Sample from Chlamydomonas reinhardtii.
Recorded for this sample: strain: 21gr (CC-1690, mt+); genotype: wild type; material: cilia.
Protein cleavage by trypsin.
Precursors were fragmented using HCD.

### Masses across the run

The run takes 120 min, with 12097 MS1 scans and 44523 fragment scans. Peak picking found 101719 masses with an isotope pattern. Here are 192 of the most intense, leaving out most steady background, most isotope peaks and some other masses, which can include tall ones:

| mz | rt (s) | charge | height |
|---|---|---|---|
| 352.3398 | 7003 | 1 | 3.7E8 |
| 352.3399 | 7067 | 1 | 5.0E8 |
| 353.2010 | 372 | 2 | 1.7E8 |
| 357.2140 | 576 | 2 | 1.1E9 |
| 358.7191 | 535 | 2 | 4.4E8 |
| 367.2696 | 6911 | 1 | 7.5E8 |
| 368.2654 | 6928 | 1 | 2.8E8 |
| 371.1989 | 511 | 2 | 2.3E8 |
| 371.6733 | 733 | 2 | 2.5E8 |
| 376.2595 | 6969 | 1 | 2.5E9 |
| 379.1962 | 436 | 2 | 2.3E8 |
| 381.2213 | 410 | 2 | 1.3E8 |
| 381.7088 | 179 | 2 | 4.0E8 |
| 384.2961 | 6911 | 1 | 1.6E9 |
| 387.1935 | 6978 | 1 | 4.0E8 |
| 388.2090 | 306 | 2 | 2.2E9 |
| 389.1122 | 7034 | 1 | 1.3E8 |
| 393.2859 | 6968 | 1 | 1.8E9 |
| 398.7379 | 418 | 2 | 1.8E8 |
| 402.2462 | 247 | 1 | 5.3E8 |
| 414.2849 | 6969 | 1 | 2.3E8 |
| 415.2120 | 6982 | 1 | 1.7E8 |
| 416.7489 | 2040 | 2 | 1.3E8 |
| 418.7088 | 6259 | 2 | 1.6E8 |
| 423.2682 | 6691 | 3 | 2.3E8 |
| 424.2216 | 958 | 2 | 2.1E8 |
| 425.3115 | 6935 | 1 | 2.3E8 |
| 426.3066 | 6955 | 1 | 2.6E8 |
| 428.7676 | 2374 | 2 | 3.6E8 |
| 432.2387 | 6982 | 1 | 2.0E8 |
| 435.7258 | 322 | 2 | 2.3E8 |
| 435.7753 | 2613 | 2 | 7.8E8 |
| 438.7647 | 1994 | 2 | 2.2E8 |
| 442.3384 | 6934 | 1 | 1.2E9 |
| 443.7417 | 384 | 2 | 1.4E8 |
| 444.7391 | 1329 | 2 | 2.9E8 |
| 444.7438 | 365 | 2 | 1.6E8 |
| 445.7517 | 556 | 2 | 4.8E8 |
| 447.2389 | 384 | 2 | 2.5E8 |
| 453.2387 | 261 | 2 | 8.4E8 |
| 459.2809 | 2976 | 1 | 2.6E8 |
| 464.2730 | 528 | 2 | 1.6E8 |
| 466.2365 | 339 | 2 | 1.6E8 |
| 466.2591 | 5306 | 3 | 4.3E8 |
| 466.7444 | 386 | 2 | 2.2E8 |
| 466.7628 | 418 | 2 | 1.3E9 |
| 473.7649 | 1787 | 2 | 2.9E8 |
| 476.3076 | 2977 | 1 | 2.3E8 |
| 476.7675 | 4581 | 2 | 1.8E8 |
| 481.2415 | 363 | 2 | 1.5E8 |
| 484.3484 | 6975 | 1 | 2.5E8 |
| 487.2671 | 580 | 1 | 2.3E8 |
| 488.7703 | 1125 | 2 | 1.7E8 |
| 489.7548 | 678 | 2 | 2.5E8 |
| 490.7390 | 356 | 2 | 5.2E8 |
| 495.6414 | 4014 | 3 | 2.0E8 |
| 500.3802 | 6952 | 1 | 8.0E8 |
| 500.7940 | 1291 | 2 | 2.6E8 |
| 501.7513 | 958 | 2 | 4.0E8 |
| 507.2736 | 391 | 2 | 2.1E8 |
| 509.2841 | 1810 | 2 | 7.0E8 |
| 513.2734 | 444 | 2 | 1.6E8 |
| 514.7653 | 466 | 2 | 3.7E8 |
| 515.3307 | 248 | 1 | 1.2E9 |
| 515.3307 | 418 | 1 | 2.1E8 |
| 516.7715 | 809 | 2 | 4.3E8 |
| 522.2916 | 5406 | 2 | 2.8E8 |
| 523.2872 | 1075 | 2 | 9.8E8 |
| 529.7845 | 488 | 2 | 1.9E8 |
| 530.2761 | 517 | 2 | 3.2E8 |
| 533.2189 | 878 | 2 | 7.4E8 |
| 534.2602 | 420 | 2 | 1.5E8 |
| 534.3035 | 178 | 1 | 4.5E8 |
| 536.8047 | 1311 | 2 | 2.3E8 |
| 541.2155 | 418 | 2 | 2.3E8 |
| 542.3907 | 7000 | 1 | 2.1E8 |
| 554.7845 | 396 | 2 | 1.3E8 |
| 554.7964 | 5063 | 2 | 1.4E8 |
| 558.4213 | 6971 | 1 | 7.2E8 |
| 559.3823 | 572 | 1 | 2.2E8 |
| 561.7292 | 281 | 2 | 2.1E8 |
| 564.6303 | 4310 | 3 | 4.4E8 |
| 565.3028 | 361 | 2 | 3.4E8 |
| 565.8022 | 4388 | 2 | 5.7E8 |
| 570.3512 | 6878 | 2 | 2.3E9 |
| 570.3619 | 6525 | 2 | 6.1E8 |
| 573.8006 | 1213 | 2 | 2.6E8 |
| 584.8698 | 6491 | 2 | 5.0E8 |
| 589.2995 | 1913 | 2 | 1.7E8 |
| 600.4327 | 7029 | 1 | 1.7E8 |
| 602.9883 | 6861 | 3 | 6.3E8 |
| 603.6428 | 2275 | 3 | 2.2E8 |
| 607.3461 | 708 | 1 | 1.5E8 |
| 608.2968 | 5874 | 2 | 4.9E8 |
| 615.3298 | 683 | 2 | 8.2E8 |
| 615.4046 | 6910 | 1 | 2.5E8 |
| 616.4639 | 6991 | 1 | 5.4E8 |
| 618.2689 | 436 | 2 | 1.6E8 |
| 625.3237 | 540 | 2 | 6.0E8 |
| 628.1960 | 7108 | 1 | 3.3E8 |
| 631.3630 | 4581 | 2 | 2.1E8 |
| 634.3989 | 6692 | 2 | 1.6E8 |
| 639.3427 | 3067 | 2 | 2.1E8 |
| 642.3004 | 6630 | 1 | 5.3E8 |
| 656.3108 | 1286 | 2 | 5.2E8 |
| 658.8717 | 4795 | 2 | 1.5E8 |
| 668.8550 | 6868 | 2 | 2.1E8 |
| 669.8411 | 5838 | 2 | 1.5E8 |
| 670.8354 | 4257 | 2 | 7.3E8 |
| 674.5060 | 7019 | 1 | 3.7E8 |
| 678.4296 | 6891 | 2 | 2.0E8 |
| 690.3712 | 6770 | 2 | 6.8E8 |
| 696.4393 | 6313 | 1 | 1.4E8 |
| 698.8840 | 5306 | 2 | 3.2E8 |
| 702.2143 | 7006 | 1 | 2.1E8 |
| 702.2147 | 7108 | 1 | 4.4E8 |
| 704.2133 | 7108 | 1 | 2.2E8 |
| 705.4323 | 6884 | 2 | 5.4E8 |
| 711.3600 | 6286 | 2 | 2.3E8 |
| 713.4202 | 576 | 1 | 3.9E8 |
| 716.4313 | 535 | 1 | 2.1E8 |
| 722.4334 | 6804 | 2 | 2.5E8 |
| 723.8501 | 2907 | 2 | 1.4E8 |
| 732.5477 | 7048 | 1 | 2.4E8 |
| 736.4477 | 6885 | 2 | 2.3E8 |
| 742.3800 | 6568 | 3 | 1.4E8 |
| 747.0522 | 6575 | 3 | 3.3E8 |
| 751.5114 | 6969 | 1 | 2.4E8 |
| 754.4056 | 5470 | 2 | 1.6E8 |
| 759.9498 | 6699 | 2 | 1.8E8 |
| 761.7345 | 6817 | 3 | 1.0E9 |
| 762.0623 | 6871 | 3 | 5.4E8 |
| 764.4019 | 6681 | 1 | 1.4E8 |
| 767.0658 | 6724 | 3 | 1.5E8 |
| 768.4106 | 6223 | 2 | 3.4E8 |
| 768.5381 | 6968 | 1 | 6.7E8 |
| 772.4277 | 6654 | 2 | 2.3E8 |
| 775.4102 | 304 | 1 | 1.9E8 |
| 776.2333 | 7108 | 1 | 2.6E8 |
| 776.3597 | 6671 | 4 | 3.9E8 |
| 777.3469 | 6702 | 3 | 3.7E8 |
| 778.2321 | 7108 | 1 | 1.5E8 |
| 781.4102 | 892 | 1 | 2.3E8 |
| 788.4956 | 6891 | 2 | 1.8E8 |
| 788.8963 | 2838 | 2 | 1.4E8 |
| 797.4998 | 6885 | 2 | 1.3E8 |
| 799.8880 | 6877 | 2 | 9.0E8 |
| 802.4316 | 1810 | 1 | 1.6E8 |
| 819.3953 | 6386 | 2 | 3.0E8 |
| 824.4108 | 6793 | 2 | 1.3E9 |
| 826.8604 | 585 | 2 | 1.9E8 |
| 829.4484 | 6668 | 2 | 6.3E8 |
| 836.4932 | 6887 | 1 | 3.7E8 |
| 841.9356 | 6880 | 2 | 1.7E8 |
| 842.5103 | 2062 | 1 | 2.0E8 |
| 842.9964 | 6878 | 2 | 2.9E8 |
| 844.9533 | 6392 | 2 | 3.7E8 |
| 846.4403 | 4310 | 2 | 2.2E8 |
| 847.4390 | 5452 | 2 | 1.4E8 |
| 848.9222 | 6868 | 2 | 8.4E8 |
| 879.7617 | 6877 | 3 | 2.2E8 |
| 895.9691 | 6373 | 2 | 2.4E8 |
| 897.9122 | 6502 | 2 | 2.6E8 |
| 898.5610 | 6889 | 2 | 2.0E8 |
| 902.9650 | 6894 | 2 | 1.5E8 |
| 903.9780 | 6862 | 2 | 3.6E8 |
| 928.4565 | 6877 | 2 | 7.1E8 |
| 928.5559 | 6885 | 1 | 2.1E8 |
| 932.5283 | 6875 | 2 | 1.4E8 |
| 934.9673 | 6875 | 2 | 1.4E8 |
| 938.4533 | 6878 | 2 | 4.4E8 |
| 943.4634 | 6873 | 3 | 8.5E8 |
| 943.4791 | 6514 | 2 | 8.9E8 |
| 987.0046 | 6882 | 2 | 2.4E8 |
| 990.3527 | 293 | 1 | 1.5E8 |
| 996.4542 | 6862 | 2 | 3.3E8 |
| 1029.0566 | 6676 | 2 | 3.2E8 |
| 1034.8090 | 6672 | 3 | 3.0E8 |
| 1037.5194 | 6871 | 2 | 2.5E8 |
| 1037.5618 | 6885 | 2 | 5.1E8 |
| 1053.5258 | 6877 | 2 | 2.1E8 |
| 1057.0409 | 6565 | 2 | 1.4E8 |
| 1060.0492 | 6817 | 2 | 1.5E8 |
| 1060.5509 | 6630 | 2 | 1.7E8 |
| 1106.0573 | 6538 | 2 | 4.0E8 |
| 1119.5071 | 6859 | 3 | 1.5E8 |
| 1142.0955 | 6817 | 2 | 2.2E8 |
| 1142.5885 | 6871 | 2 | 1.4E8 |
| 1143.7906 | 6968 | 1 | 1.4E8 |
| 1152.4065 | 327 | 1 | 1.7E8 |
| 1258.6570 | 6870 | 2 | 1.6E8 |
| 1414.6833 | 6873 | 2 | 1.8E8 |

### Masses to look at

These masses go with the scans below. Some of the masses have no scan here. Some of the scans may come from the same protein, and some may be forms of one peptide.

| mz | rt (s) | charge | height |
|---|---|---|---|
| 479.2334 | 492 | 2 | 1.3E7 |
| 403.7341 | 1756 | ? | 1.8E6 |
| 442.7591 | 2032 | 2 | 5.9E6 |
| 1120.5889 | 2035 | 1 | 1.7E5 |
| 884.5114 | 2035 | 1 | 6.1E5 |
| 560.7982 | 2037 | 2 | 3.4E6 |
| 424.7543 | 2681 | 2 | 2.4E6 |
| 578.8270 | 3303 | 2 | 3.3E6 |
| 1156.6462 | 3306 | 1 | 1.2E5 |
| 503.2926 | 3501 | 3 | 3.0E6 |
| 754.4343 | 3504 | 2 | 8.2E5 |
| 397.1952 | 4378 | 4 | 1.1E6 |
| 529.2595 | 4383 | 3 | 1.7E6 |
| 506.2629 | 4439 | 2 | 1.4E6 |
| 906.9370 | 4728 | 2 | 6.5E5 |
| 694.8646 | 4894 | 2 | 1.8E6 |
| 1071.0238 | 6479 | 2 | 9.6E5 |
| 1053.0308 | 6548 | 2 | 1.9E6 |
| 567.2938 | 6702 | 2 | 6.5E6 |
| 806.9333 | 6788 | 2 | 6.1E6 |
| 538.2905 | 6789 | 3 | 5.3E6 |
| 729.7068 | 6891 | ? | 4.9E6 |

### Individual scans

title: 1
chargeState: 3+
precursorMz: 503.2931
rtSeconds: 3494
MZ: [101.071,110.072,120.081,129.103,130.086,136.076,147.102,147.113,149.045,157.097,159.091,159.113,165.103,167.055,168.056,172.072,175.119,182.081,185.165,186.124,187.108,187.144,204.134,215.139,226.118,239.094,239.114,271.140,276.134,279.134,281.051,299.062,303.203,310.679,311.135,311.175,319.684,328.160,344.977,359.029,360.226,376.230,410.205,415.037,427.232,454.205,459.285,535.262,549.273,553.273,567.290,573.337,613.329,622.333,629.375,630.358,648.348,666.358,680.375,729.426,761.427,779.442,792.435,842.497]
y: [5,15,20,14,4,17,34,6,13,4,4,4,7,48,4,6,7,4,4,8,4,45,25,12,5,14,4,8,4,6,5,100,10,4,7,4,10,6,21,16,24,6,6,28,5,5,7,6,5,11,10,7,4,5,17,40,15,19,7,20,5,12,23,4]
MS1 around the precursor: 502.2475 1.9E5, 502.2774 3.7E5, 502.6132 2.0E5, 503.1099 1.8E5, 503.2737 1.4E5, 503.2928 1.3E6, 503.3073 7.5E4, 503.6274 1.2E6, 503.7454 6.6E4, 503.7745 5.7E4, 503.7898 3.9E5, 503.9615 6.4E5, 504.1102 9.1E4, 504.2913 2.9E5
Proposed sequence: VSQHTLIVGNVGVGK (0.99)
From: Dynein-1-beta heavy chain, flagellar inner arm I1 complex (DHC10, Q9MBF8)
Fragment annotation:
| m/z | ion |
|---|---|
| 147.113 | y1+ |
| 204.134 | y2+ |
| 303.203 | y3+ |
| 360.226 | y4+ |
| 573.337 | y6+ |
| 630.358 | y7+ |
| 729.426 | y8+ |
| 187.108 | b2+ |
| 553.273 | b5+ |
| 666.358 | b6+ |
| 779.442 | b7+ |
| 129.103 | y1-H2O+ |
| 130.086 | y1-NH3+ |
| 186.124 | y2-H2O+ |
| 613.329 | y7-NH3+ |
| 535.262 | b5-H2O+ |
| 648.348 | b6-H2O+ |
| 761.427 | b7-H2O+ |
| 159.113 | a2+ |
| 271.140 | internal VGN |
| 328.160 | internal GNVG |
| 454.205 | internal SQHT |
| 101.071 | imm. Q |
| 110.072 | imm. H |

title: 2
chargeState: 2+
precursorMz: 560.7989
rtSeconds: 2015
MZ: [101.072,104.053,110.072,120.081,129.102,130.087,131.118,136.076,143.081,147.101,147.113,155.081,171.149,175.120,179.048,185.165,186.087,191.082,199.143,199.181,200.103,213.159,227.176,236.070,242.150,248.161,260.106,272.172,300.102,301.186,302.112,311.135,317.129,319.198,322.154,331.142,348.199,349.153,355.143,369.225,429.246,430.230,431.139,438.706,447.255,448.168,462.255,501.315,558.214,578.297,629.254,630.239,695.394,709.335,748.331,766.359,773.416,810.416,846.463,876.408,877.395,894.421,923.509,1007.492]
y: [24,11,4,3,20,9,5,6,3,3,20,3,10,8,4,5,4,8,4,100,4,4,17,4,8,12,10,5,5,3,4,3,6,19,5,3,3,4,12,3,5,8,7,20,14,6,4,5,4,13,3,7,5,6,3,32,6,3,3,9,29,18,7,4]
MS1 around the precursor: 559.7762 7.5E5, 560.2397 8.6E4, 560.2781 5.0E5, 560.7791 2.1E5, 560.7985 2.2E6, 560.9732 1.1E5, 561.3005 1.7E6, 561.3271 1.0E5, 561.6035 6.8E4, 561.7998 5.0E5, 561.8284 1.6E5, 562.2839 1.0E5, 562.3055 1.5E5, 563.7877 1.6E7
Proposed sequence: IIQGMMQATK (0.99)
From: Dynein-1-beta heavy chain, flagellar inner arm I1 complex (DHC10, Q9MBF8)
Fragment annotation:
| m/z | ion |
|---|---|
| 147.113 | y1+ |
| 248.161 | y2+ |
| 319.198 | y3+ |
| 447.255 | y4+ |
| 578.297 | y5+ |
| 709.335 | y6+ |
| 766.359 | y7+ |
| 894.421 | y8+ |
| 1007.492 | y9+ |
| 227.176 | b2+ |
| 129.102 | y1-H2O+ |
| 130.087 | y1-NH3+ |
| 301.186 | y3-H2O+ |
| 429.246 | y4-H2O+ |
| 430.230 | y4-NH3+ |
| 876.408 | y8-H2O+ |
| 877.395 | y8-NH3+ |
| 438.706 | y8-H2O++ |
| 199.181 | a2+ |
| 186.087 | internal QG |
| 200.103 | internal QA |
| 242.150 | internal IQ |
| 260.106 | internal MQ |
| 317.129 | internal QGM |
| 331.142 | internal MQA |
| 448.168 | internal QGMM |
| 101.072 | imm. Q |
| 104.053 | imm. M |

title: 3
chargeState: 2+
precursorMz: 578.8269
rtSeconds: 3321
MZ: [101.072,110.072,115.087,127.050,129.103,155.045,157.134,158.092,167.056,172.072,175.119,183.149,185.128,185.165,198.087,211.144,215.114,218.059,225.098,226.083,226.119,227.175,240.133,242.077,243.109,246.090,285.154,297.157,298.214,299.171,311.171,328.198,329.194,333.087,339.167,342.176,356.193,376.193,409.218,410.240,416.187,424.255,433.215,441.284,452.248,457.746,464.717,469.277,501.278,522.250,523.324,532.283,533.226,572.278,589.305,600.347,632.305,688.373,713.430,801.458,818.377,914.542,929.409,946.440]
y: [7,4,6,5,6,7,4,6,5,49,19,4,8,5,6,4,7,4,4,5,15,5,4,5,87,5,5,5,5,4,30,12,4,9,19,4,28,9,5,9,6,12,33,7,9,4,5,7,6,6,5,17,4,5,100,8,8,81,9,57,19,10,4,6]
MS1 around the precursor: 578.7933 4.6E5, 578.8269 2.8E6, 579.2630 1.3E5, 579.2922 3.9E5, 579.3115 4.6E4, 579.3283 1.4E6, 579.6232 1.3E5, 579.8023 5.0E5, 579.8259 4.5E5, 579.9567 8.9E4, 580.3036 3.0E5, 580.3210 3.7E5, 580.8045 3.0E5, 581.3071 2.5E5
Proposed sequence: GNALLVGVGGSGR (0.99)
From: Dynein-1-beta heavy chain, flagellar inner arm I1 complex (DHC10, Q9MBF8)
Fragment annotation:
| m/z | ion |
|---|---|
| 175.119 | y1+ |
| 376.193 | y4+ |
| 433.215 | y5+ |
| 532.283 | y6+ |
| 589.305 | y7+ |
| 688.373 | y8+ |
| 801.458 | y9+ |
| 914.542 | y10+ |
| 172.072 | b2+ |
| 243.109 | b3+ |
| 356.193 | b4+ |
| 469.277 | b5+ |
| 158.092 | y1-NH3+ |
| 416.187 | y5-NH3+ |
| 572.278 | y7-NH3+ |
| 155.045 | b2-NH3+ |
| 225.098 | b3-H2O+ |
| 226.083 | b3-NH3+ |
| 339.167 | b4-NH3+ |
| 452.248 | b5-NH3+ |
| 215.114 | a3+ |
| 328.198 | a4+ |
| 441.284 | a5+ |
| 157.134 | internal AL-CO |
| 185.128 | internal AL |
| 227.175 | internal LL |
| 298.214 | internal ALL |
| 299.171 | internal NAL |

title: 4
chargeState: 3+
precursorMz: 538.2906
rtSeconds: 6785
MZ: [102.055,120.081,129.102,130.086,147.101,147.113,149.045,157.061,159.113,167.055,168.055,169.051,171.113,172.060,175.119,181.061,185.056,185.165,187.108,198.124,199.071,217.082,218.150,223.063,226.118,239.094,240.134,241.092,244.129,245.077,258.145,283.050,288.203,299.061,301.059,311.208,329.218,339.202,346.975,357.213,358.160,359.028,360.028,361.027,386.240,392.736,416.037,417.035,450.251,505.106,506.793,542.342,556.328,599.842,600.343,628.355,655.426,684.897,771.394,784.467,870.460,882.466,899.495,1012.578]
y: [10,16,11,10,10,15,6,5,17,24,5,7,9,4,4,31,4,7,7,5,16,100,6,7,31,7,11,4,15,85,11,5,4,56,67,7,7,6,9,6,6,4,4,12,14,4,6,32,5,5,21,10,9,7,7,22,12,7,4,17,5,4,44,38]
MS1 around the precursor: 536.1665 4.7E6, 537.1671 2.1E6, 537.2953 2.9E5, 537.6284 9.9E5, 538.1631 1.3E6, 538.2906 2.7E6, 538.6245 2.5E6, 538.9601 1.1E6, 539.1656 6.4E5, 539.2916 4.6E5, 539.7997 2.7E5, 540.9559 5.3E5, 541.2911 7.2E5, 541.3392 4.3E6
Proposed sequence: DELGSVLDELRPAAK (0.99)
From: Dynein-1-beta heavy chain, flagellar inner arm I1 complex (DHC10, Q9MBF8)
Fragment annotation:
| m/z | ion |
|---|---|
| 147.113 | y1+ |
| 218.150 | y2+ |
| 386.240 | y4+ |
| 542.342 | y5+ |
| 655.426 | y6+ |
| 784.467 | y7+ |
| 392.736 | y7++ |
| 899.495 | y8+ |
| 450.251 | y8++ |
| 1012.578 | y9+ |
| 506.793 | y9++ |
| 556.328 | y10++ |
| 599.842 | y11++ |
| 628.355 | y12++ |
| 684.897 | y13++ |
| 245.077 | b2+ |
| 358.160 | b3+ |
| 129.102 | y1-H2O+ |
| 130.086 | y1-NH3+ |
| 882.466 | y8-NH3+ |
| 217.082 | a2+ |
| 159.113 | internal SV-CO |
| 171.113 | internal LG |
| 187.108 | internal SV |
| 226.118 | internal GSV-H2O |
| 240.134 | internal PAA |
| 244.129 | internal GSV |
| 258.145 | internal LGS |
| 357.213 | internal LGSV |
| 102.055 | imm. E |
| 600.343 | y11++ 13C |

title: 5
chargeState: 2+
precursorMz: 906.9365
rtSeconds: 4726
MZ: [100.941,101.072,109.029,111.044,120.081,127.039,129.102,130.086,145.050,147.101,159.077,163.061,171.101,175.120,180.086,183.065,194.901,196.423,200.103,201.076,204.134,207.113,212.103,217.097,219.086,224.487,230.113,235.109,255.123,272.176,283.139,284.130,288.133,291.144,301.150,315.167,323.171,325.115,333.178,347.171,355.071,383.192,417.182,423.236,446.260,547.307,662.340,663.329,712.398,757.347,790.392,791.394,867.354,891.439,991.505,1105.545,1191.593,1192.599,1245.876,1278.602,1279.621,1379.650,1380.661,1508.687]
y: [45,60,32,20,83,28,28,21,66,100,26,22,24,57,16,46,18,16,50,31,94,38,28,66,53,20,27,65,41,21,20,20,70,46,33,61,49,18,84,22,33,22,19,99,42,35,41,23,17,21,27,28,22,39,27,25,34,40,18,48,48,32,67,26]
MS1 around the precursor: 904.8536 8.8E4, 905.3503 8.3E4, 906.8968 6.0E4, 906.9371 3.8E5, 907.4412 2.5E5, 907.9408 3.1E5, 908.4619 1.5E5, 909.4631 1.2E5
Proposed sequence: FSAQTSSNSLQDTIEGK (0.99)
From: Dynein-1-beta heavy chain, flagellar inner arm I1 complex (DHC10, Q9MBF8)
Fragment annotation:
| m/z | ion |
|---|---|
| 204.134 | y2+ |
| 333.178 | y3+ |
| 446.260 | y4+ |
| 547.307 | y5+ |
| 662.340 | y6+ |
| 790.392 | y7+ |
| 1191.593 | y11+ |
| 1278.602 | y12+ |
| 1379.650 | y13+ |
| 235.109 | b2+ |
| 129.102 | y1-H2O+ |
| 130.086 | y1-NH3+ |
| 315.167 | y3-H2O+ |
| 217.097 | b2-H2O+ |
| 288.133 | b3-H2O+ |
| 417.182 | b4-NH3+ |
| 207.113 | a2+ |
| 283.139 | internal AQT-H2O |
| 301.150 | internal AQT |
| 101.072 | imm. Q |
| 120.081 | imm. F |
| 791.394 | y7+ 13C |
| 1192.599 | y11+ 13C |

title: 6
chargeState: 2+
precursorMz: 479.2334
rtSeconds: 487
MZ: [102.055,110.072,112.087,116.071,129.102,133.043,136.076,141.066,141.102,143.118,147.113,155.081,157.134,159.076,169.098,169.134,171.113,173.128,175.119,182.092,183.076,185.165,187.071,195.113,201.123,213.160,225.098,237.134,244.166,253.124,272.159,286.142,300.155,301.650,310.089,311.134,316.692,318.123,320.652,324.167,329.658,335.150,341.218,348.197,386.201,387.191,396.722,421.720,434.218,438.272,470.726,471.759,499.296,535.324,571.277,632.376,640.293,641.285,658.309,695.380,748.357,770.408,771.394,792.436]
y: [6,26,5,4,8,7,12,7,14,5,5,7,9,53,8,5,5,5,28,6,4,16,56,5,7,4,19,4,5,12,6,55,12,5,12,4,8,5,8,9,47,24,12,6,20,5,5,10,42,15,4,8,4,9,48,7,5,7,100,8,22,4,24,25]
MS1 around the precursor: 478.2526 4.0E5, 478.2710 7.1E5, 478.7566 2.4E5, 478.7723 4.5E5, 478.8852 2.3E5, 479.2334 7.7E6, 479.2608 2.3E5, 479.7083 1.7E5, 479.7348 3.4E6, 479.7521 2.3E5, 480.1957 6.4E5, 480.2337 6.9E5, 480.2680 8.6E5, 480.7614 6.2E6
Proposed sequence: DALSHVC[+57.0215]R (0.99)
From: Dynein-1-beta heavy chain, flagellar inner arm I1 complex (DHC10, Q9MBF8)
Fragment annotation:
| m/z | ion |
|---|---|
| 175.119 | y1+ |
| 335.150 | y2+ |
| 434.218 | y3+ |
| 571.277 | y4+ |
| 286.142 | y4++ |
| 658.309 | y5+ |
| 329.658 | y5++ |
| 771.394 | y6+ |
| 386.201 | y6++ |
| 421.720 | y7++ |
| 187.071 | b2+ |
| 300.155 | b3+ |
| 387.191 | b4+ |
| 318.123 | y2-NH3+ |
| 640.293 | y5-H2O+ |
| 641.285 | y5-NH3+ |
| 320.652 | y5-H2O++ |
| 159.076 | a2+ |
| 272.159 | a3+ |
| 173.128 | internal LS-CO |
| 201.123 | internal LS |
| 225.098 | internal SH |
| 237.134 | internal HV |
| 324.167 | internal SHV |
| 110.072 | imm. H |
| 112.087 | imm. R-NH3 |
| 133.043 | imm. C(cam) |

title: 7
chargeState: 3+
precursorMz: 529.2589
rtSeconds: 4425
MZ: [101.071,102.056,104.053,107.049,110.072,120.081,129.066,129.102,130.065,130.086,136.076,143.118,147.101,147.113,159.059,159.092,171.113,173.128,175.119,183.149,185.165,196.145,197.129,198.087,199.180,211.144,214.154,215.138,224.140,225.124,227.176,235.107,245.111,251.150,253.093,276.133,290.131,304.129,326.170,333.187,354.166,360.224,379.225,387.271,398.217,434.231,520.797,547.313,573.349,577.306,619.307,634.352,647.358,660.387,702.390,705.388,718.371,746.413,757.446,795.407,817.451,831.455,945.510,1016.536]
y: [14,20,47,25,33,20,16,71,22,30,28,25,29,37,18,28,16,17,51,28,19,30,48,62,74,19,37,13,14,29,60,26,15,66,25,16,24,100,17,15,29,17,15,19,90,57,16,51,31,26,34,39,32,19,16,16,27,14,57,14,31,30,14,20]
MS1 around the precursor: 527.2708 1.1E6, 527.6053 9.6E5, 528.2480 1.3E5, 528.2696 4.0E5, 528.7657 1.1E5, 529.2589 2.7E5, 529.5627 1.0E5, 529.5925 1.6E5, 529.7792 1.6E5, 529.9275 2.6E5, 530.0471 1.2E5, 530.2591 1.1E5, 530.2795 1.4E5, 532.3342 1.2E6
Proposed sequence: MWDHADKEWLVR (0.99)
From: Dynein-1-beta heavy chain, flagellar inner arm I1 complex (DHC10, Q9MBF8)
Fragment annotation:
| m/z | ion |
|---|---|
| 175.119 | y1+ |
| 387.271 | y3+ |
| 573.349 | y4+ |
| 702.390 | y5+ |
| 945.510 | y7+ |
| 577.306 | y9++ |
| 290.131 | a2+ |
| 102.056 | imm. E |
| 104.053 | imm. M |
| 110.072 | imm. H |
| 159.092 | imm. W |

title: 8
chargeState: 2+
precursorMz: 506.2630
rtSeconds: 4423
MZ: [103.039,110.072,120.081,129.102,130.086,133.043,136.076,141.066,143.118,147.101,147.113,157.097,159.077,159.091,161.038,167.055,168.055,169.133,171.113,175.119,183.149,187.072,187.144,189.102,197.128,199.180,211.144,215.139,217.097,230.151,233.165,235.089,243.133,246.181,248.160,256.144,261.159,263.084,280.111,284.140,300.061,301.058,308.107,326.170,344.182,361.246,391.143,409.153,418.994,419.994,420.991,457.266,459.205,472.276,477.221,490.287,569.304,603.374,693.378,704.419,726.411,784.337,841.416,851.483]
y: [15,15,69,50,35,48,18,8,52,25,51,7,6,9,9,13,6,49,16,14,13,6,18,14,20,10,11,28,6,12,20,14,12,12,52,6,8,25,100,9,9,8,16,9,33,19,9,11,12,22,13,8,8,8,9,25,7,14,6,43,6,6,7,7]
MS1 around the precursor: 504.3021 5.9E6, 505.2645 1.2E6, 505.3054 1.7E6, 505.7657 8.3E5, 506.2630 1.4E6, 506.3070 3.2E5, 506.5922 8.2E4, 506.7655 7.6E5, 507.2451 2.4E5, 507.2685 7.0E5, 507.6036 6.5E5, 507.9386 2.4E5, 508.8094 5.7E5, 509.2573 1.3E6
Proposed sequence: C[+57.0215]FTIEITK (0.99)
From: Dynein-1-beta heavy chain, flagellar inner arm I1 complex (DHC10, Q9MBF8)
Fragment annotation:
| m/z | ion |
|---|---|
| 147.113 | y1+ |
| 248.160 | y2+ |
| 361.246 | y3+ |
| 490.287 | y4+ |
| 603.374 | y5+ |
| 704.419 | y6+ |
| 851.483 | y7+ |
| 308.107 | b2+ |
| 409.153 | b3+ |
| 129.102 | y1-H2O+ |
| 130.086 | y1-NH3+ |
| 230.151 | y2-H2O+ |
| 472.276 | y4-H2O+ |
| 391.143 | b3-H2O+ |
| 133.043 | a1+ |
| 280.111 | a2+ |
| 187.144 | internal TI-CO |
| 197.128 | internal TI-H2O |
| 215.139 | internal TI |
| 243.133 | internal IE |
| 326.170 | internal TIE-H2O |
| 344.182 | internal TIE |
| 457.266 | internal TIEI |
| 120.081 | imm. F |

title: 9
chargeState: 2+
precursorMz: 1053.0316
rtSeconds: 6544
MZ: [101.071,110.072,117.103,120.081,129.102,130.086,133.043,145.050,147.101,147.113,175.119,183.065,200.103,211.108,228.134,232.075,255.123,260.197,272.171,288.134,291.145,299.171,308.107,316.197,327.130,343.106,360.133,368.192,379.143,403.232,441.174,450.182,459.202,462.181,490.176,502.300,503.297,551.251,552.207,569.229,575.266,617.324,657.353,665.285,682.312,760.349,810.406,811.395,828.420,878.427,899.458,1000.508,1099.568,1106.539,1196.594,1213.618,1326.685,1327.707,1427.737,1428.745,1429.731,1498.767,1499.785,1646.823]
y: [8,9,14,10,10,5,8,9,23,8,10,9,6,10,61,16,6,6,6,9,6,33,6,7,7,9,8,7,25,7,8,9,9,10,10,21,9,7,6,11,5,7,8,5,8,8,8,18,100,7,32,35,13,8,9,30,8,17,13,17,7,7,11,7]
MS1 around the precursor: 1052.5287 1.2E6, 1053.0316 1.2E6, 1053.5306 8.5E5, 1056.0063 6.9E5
Proposed sequence: VQAC[+57.0215]FATLNVTAPNDNQLK selected as M+1 (0.99)
From: Dynein-1-beta heavy chain, flagellar inner arm I1 complex (DHC10, Q9MBF8)
Fragment annotation:
| m/z | ion |
|---|---|
| 147.113 | y1+ |
| 260.197 | y2+ |
| 502.300 | y4+ |
| 617.324 | y5+ |
| 828.420 | y7+ |
| 899.458 | y8+ |
| 1000.508 | y9+ |
| 1099.568 | y10+ |
| 1213.618 | y11+ |
| 1427.737 | y13+ |
| 228.134 | b2+ |
| 299.171 | b3+ |
| 459.202 | b4+ |
| 129.102 | y1-H2O+ |
| 130.086 | y1-NH3+ |
| 810.406 | y7-H2O+ |
| 811.395 | y7-NH3+ |
| 1196.594 | y11-NH3+ |
| 211.108 | b2-NH3+ |
| 760.349 | b7-H2O+ |
| 200.103 | internal QA |
| 232.075 | internal AC[+57.0215] |
| 308.107 | internal C[+57.0215]F |
| 327.130 | internal PND |
| 360.133 | internal QAC[+57.0215] |
| 379.143 | internal AC[+57.0215]F |
| 441.174 | internal PNDN |
| 450.182 | internal AC[+57.0215]FA |
| 569.229 | internal PNDNQ |
| 682.312 | internal PNDNQL |
| 101.071 | imm. Q |
| 120.081 | imm. F |
| 133.043 | imm. C(cam) |
| 1428.745 | y13+ 13C |

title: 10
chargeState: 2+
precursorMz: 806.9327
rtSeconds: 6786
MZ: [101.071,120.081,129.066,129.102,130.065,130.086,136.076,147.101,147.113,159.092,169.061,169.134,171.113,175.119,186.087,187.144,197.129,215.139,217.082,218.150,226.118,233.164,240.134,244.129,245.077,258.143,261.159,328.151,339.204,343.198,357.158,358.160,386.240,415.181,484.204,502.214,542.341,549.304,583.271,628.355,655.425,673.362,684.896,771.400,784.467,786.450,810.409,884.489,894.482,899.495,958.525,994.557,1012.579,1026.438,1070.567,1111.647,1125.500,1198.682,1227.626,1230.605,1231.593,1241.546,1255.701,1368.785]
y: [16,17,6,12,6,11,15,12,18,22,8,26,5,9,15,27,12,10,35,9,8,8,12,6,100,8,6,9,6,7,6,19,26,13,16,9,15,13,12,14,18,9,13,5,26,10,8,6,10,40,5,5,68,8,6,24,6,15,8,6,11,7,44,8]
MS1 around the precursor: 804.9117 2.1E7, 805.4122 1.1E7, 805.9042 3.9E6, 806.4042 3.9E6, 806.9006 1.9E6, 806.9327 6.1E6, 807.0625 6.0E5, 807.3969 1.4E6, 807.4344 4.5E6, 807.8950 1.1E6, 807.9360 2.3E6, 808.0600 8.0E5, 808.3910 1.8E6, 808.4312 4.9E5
The same neutral mass as scan 4, at another charge and at about the same time. Shared peaks include scan 4's y4+, y5+, y6+, y7+, y8+, y9+, y12++ and y13++.
Proposed sequence: DELGSVLDELRPAAK (0.99)
From: Dynein-1-beta heavy chain, flagellar inner arm I1 complex (DHC10, Q9MBF8)
Fragment annotation:
| m/z | ion |
|---|---|
| 147.113 | y1+ |
| 218.150 | y2+ |
| 386.240 | y4+ |
| 542.341 | y5+ |
| 655.425 | y6+ |
| 784.467 | y7+ |
| 899.495 | y8+ |
| 1012.579 | y9+ |
| 1111.647 | y10+ |
| 1198.682 | y11+ |
| 1255.701 | y12+ |
| 628.355 | y12++ |
| 1368.785 | y13+ |
| 684.896 | y13++ |
| 245.077 | b2+ |
| 358.160 | b3+ |
| 415.181 | b4+ |
| 502.214 | b5+ |
| 1227.626 | b11+ |
| 129.102 | y1-H2O+ |
| 130.086 | y1-NH3+ |
| 484.204 | b5-H2O+ |
| 583.271 | b6-H2O+ |
| 217.082 | a2+ |
| 171.113 | internal LG |
| 226.118 | internal GSV-H2O |
| 240.134 | internal PAA |
| 244.129 | internal GSV |
| 258.143 | internal LGS |

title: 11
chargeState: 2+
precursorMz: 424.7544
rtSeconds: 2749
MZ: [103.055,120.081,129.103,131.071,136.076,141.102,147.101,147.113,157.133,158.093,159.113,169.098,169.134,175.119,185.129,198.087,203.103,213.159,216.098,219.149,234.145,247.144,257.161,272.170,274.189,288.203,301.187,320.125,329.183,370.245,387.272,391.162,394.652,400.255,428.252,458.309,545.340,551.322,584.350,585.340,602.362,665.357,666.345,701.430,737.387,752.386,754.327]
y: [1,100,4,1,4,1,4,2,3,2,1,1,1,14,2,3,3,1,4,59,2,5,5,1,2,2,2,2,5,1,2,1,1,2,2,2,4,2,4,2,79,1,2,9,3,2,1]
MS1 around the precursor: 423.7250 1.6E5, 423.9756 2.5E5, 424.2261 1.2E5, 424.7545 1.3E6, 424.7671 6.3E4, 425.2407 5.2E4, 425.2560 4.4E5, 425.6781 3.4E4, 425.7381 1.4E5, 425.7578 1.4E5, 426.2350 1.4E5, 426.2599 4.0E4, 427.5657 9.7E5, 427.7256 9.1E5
Proposed sequence: FVGSALVR (0.99)
From: Dynein-1-beta heavy chain, flagellar inner arm I1 complex (DHC10, Q9MBF8)
Fragment annotation:
| m/z | ion |
|---|---|
| 175.119 | y1+ |
| 274.189 | y2+ |
| 387.272 | y3+ |
| 458.309 | y4+ |
| 545.340 | y5+ |
| 602.362 | y6+ |
| 701.430 | y7+ |
| 247.144 | b2+ |
| 158.093 | y1-NH3+ |
| 257.161 | y2-NH3+ |
| 370.245 | y3-NH3+ |
| 584.350 | y6-H2O+ |
| 585.340 | y6-NH3+ |
| 219.149 | a2+ |
| 157.133 | internal AL-CO |
| 185.129 | internal AL |
| 198.087 | internal GSA-H2O |
| 213.159 | internal LV |
| 216.098 | internal GSA |
| 329.183 | internal GSAL |
| 120.081 | imm. F |

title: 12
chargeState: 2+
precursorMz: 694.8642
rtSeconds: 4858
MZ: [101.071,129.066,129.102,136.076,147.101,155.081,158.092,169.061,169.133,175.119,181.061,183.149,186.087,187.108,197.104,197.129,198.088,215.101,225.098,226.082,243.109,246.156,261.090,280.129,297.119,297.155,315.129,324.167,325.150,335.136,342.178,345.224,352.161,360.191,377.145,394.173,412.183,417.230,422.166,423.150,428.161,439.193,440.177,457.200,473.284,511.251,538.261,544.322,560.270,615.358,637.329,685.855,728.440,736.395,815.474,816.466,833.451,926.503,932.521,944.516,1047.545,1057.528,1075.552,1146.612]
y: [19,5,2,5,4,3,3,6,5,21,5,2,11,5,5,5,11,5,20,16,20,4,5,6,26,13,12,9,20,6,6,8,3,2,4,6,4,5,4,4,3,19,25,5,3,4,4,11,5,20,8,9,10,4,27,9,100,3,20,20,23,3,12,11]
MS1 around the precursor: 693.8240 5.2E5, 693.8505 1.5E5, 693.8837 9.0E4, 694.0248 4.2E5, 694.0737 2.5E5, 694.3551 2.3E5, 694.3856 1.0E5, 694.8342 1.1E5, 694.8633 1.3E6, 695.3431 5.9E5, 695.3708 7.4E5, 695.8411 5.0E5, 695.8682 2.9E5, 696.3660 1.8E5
Proposed sequence: QNVDVPVYEAVR (0.99)
From: Dynein-1-beta heavy chain, flagellar inner arm I1 complex (DHC10, Q9MBF8)
Fragment annotation:
| m/z | ion |
|---|---|
| 175.119 | y1+ |
| 345.224 | y3+ |
| 637.329 | y5+ |
| 736.395 | y6+ |
| 833.451 | y7+ |
| 417.230 | y7++ |
| 932.521 | y8+ |
| 1047.545 | y9+ |
| 1146.612 | y10+ |
| 243.109 | b2+ |
| 342.178 | b3+ |
| 457.200 | b4+ |
| 158.092 | y1-NH3+ |
| 360.191 | y6-NH3++ |
| 225.098 | b2-H2O+ |
| 226.082 | b2-NH3+ |
| 324.167 | b3-H2O+ |
| 325.150 | b3-NH3+ |
| 439.193 | b4-H2O+ |
| 440.177 | b4-NH3+ |
| 538.261 | b5-H2O+ |
| 101.071 | a1+ |
| 685.855 | prec-H2O++ |
| 169.133 | internal VP-CO |
| 187.108 | internal VD-CO |
| 197.129 | internal VP |
| 215.101 | internal VD |
| 560.270 | internal PVYEA |
| 136.076 | imm. Y |

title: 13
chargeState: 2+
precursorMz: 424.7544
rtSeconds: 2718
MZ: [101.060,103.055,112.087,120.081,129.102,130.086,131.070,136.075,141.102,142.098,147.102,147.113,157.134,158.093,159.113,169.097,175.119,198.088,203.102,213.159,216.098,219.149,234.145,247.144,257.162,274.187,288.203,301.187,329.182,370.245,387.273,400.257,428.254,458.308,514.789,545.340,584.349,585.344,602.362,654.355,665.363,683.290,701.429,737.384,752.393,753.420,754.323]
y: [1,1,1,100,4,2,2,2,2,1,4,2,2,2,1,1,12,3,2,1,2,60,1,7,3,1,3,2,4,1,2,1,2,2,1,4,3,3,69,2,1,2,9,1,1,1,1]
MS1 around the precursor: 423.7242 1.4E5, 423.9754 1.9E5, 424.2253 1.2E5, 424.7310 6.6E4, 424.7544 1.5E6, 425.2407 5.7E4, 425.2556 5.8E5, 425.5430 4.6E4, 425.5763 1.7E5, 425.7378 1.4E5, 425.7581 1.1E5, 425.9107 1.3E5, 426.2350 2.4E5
Same precursor as scan 11. Recurring here: that scan's b2+, y1+, y2+, y3+, y4+, y5+, y6+ and y7+.
Proposed sequence: FVGSALVR (0.99)
From: Dynein-1-beta heavy chain, flagellar inner arm I1 complex (DHC10, Q9MBF8)
Fragment annotation:
| m/z | ion |
|---|---|
| 175.119 | y1+ |
| 274.187 | y2+ |
| 387.273 | y3+ |
| 458.308 | y4+ |
| 545.340 | y5+ |
| 602.362 | y6+ |
| 701.429 | y7+ |
| 247.144 | b2+ |
| 158.093 | y1-NH3+ |
| 257.162 | y2-NH3+ |
| 370.245 | y3-NH3+ |
| 584.349 | y6-H2O+ |
| 219.149 | a2+ |
| 198.088 | internal GSA-H2O |
| 213.159 | internal LV |
| 216.098 | internal GSA |
| 329.182 | internal GSAL |
| 112.087 | imm. R-NH3 |
| 120.081 | imm. F |

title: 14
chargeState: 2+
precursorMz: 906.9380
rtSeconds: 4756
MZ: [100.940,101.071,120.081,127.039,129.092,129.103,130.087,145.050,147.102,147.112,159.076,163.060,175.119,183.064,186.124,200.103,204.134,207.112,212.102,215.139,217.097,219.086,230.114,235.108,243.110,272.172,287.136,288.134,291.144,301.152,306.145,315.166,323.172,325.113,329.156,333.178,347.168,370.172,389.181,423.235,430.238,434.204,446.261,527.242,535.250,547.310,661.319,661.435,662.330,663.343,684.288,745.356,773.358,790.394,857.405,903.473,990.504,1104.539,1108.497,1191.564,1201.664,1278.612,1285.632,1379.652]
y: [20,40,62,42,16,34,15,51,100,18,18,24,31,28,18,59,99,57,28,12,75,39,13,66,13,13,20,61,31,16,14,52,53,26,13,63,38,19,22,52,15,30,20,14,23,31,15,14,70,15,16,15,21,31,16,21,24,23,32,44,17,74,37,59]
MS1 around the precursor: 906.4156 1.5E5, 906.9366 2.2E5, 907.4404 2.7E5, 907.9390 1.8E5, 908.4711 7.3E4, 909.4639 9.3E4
The same precursor as scan 5. The peaks in common include that scan's y2+, y3+, y4+, y5+, y6+, y7+, y12+ and y13+.
Proposed sequence: FSAQTSSNSLQDTIEGK (0.99)
From: Dynein-1-beta heavy chain, flagellar inner arm I1 complex (DHC10, Q9MBF8)
Fragment annotation:
| m/z | ion |
|---|---|
| 147.112 | y1+ |
| 204.134 | y2+ |
| 333.178 | y3+ |
| 446.261 | y4+ |
| 547.310 | y5+ |
| 662.330 | y6+ |
| 790.394 | y7+ |
| 903.473 | y8+ |
| 990.504 | y9+ |
| 1104.539 | y10+ |
| 1191.564 | y11+ |
| 1278.612 | y12+ |
| 1379.652 | y13+ |
| 235.108 | b2+ |
| 306.145 | b3+ |
| 434.204 | b4+ |
| 535.250 | b5+ |
| 129.103 | y1-H2O+ |
| 130.087 | y1-NH3+ |
| 186.124 | y2-H2O+ |
| 315.166 | y3-H2O+ |
| 773.358 | y7-NH3+ |
| 745.356 | y14-H2O++ |
| 217.097 | b2-H2O+ |
| 288.134 | b3-H2O+ |
| 207.112 | a2+ |
| 159.076 | internal SA |
| 200.103 | internal AQ |
| 212.102 | internal QT-H2O |
| 215.139 | internal TI |
| 230.114 | internal QT |
| 287.136 | internal SAQ |
| 301.152 | internal AQT |
| 101.071 | imm. Q |
| 120.081 | imm. F |

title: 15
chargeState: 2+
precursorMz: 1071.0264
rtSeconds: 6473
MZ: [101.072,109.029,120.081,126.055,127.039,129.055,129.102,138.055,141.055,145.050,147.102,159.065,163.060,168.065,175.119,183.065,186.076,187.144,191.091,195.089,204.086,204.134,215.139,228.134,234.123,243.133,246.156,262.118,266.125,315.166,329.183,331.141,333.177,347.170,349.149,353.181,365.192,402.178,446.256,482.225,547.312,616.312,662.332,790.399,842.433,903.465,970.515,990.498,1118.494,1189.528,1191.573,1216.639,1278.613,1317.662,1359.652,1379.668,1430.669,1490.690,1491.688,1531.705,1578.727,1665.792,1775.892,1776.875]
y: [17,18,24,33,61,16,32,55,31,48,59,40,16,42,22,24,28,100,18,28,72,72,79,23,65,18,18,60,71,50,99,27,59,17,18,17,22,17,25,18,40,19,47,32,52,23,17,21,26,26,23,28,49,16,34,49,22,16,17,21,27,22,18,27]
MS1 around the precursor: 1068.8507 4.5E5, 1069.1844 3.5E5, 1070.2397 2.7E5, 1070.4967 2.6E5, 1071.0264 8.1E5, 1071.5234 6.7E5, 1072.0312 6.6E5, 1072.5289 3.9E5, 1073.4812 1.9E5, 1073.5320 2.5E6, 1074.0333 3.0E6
Against scan 14, this peptide measures about 328.18 Da heavier. Recurring here: that scan's y5+, y6+, y7+, y8+, y9+, y11+, y12+ and y13+.
Proposed sequence: TINFSAQTSSNSLQDTIEGK (0.99)
From: Dynein-1-beta heavy chain, flagellar inner arm I1 complex (DHC10, Q9MBF8)
Fragment annotation:
| m/z | ion |
|---|---|
| 204.134 | y2+ |
| 333.177 | y3+ |
| 446.256 | y4+ |
| 547.312 | y5+ |
| 662.332 | y6+ |
| 790.399 | y7+ |
| 903.465 | y8+ |
| 990.498 | y9+ |
| 1191.573 | y11+ |
| 1278.613 | y12+ |
| 1379.668 | y13+ |
| 1665.792 | y16+ |
| 215.139 | b2+ |
| 329.183 | b3+ |
| 129.102 | y1-H2O+ |
| 315.166 | y3-H2O+ |
| 1490.690 | y14-NH3+ |
| 616.312 | b6-H2O+ |
| 187.144 | a2+ |
| 331.141 | internal NFS-H2O |
| 349.149 | internal NFS |
| 101.072 | imm. Q |
| 120.081 | imm. F |
| 1491.688 | y14-NH3+ 13C |

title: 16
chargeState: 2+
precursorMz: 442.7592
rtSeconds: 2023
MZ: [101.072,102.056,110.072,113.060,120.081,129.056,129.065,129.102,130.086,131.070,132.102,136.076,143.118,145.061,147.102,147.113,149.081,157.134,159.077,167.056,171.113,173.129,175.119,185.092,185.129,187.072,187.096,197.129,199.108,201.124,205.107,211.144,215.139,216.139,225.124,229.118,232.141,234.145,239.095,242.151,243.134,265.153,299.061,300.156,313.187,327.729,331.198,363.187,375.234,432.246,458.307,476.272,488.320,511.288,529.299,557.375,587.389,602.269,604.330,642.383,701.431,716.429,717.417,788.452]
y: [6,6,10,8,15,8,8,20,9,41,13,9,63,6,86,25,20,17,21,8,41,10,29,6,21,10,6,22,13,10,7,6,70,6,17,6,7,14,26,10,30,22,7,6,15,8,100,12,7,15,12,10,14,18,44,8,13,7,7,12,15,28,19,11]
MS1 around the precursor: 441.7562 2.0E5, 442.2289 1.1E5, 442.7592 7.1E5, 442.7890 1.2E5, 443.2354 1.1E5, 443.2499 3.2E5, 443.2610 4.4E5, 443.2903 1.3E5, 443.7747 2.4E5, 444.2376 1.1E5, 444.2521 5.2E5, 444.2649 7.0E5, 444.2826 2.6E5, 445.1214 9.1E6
Proposed sequence: ELLPTPSK (0.99)
From: Dynein-1-beta heavy chain, flagellar inner arm I1 complex (DHC10, Q9MBF8)
Fragment annotation:
| m/z | ion |
|---|---|
| 147.113 | y1+ |
| 234.145 | y2+ |
| 331.198 | y3+ |
| 432.246 | y4+ |
| 529.299 | y5+ |
| 265.153 | y5++ |
| 642.383 | y6+ |
| 243.134 | b2+ |
| 129.102 | y1-H2O+ |
| 130.086 | y1-NH3+ |
| 313.187 | y3-H2O+ |
| 511.288 | y5-H2O+ |
| 225.124 | b2-H2O+ |
| 102.056 | a1+ |
| 215.139 | a2+ |

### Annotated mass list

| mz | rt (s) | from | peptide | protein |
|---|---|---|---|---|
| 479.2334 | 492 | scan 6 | DALSHVC[+57.0215]R | DHC10 |
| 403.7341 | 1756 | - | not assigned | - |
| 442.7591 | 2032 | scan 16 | ELLPTPSK | DHC10 |
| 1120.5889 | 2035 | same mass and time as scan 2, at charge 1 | IIQGMMQATK | DHC10 |
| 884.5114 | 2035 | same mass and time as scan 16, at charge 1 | ELLPTPSK | DHC10 |
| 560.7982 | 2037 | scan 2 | IIQGMMQATK | DHC10 |
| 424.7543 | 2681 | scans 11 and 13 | FVGSALVR | DHC10 |
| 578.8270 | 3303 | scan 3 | GNALLVGVGGSGR | DHC10 |
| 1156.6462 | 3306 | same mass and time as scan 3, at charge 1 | GNALLVGVGGSGR | DHC10 |
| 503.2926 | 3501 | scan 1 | VSQHTLIVGNVGVGK | DHC10 |
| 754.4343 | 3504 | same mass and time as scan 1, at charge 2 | VSQHTLIVGNVGVGK | DHC10 |
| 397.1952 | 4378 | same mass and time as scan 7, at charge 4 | MWDHADKEWLVR | DHC10 |
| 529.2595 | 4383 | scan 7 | MWDHADKEWLVR | DHC10 |
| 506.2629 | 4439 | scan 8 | C[+57.0215]FTIEITK | DHC10 |
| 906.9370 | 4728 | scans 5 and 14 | FSAQTSSNSLQDTIEGK | DHC10 |
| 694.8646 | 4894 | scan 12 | QNVDVPVYEAVR | DHC10 |
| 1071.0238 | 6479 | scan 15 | TINFSAQTSSNSLQDTIEGK | DHC10 |
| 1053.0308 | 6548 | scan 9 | VQAC[+57.0215]FATLNVTAPNDNQLK selected as M+1 | DHC10 |
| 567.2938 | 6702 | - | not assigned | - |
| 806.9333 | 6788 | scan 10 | DELGSVLDELRPAAK | DHC10 |
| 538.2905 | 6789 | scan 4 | DELGSVLDELRPAAK | DHC10 |
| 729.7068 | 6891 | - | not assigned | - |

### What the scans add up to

- Scans 1, 2, 3, 4, 5, 6, 7, 8, 9, 10, 11, 12, 13, 14, 15 and 16: 13 peptides of Dynein-1-beta heavy chain, flagellar inner arm I1 complex (DHC10, Q9MBF8). These scans cover residues 2481-2503, 2523-2542, 2626-2644, 2683-2690, 2703-2712, 2737-2748, 2782-2793, 2825-2832, 2842-2854, 2869-2876 and 2935-2949 of its 4513 residues.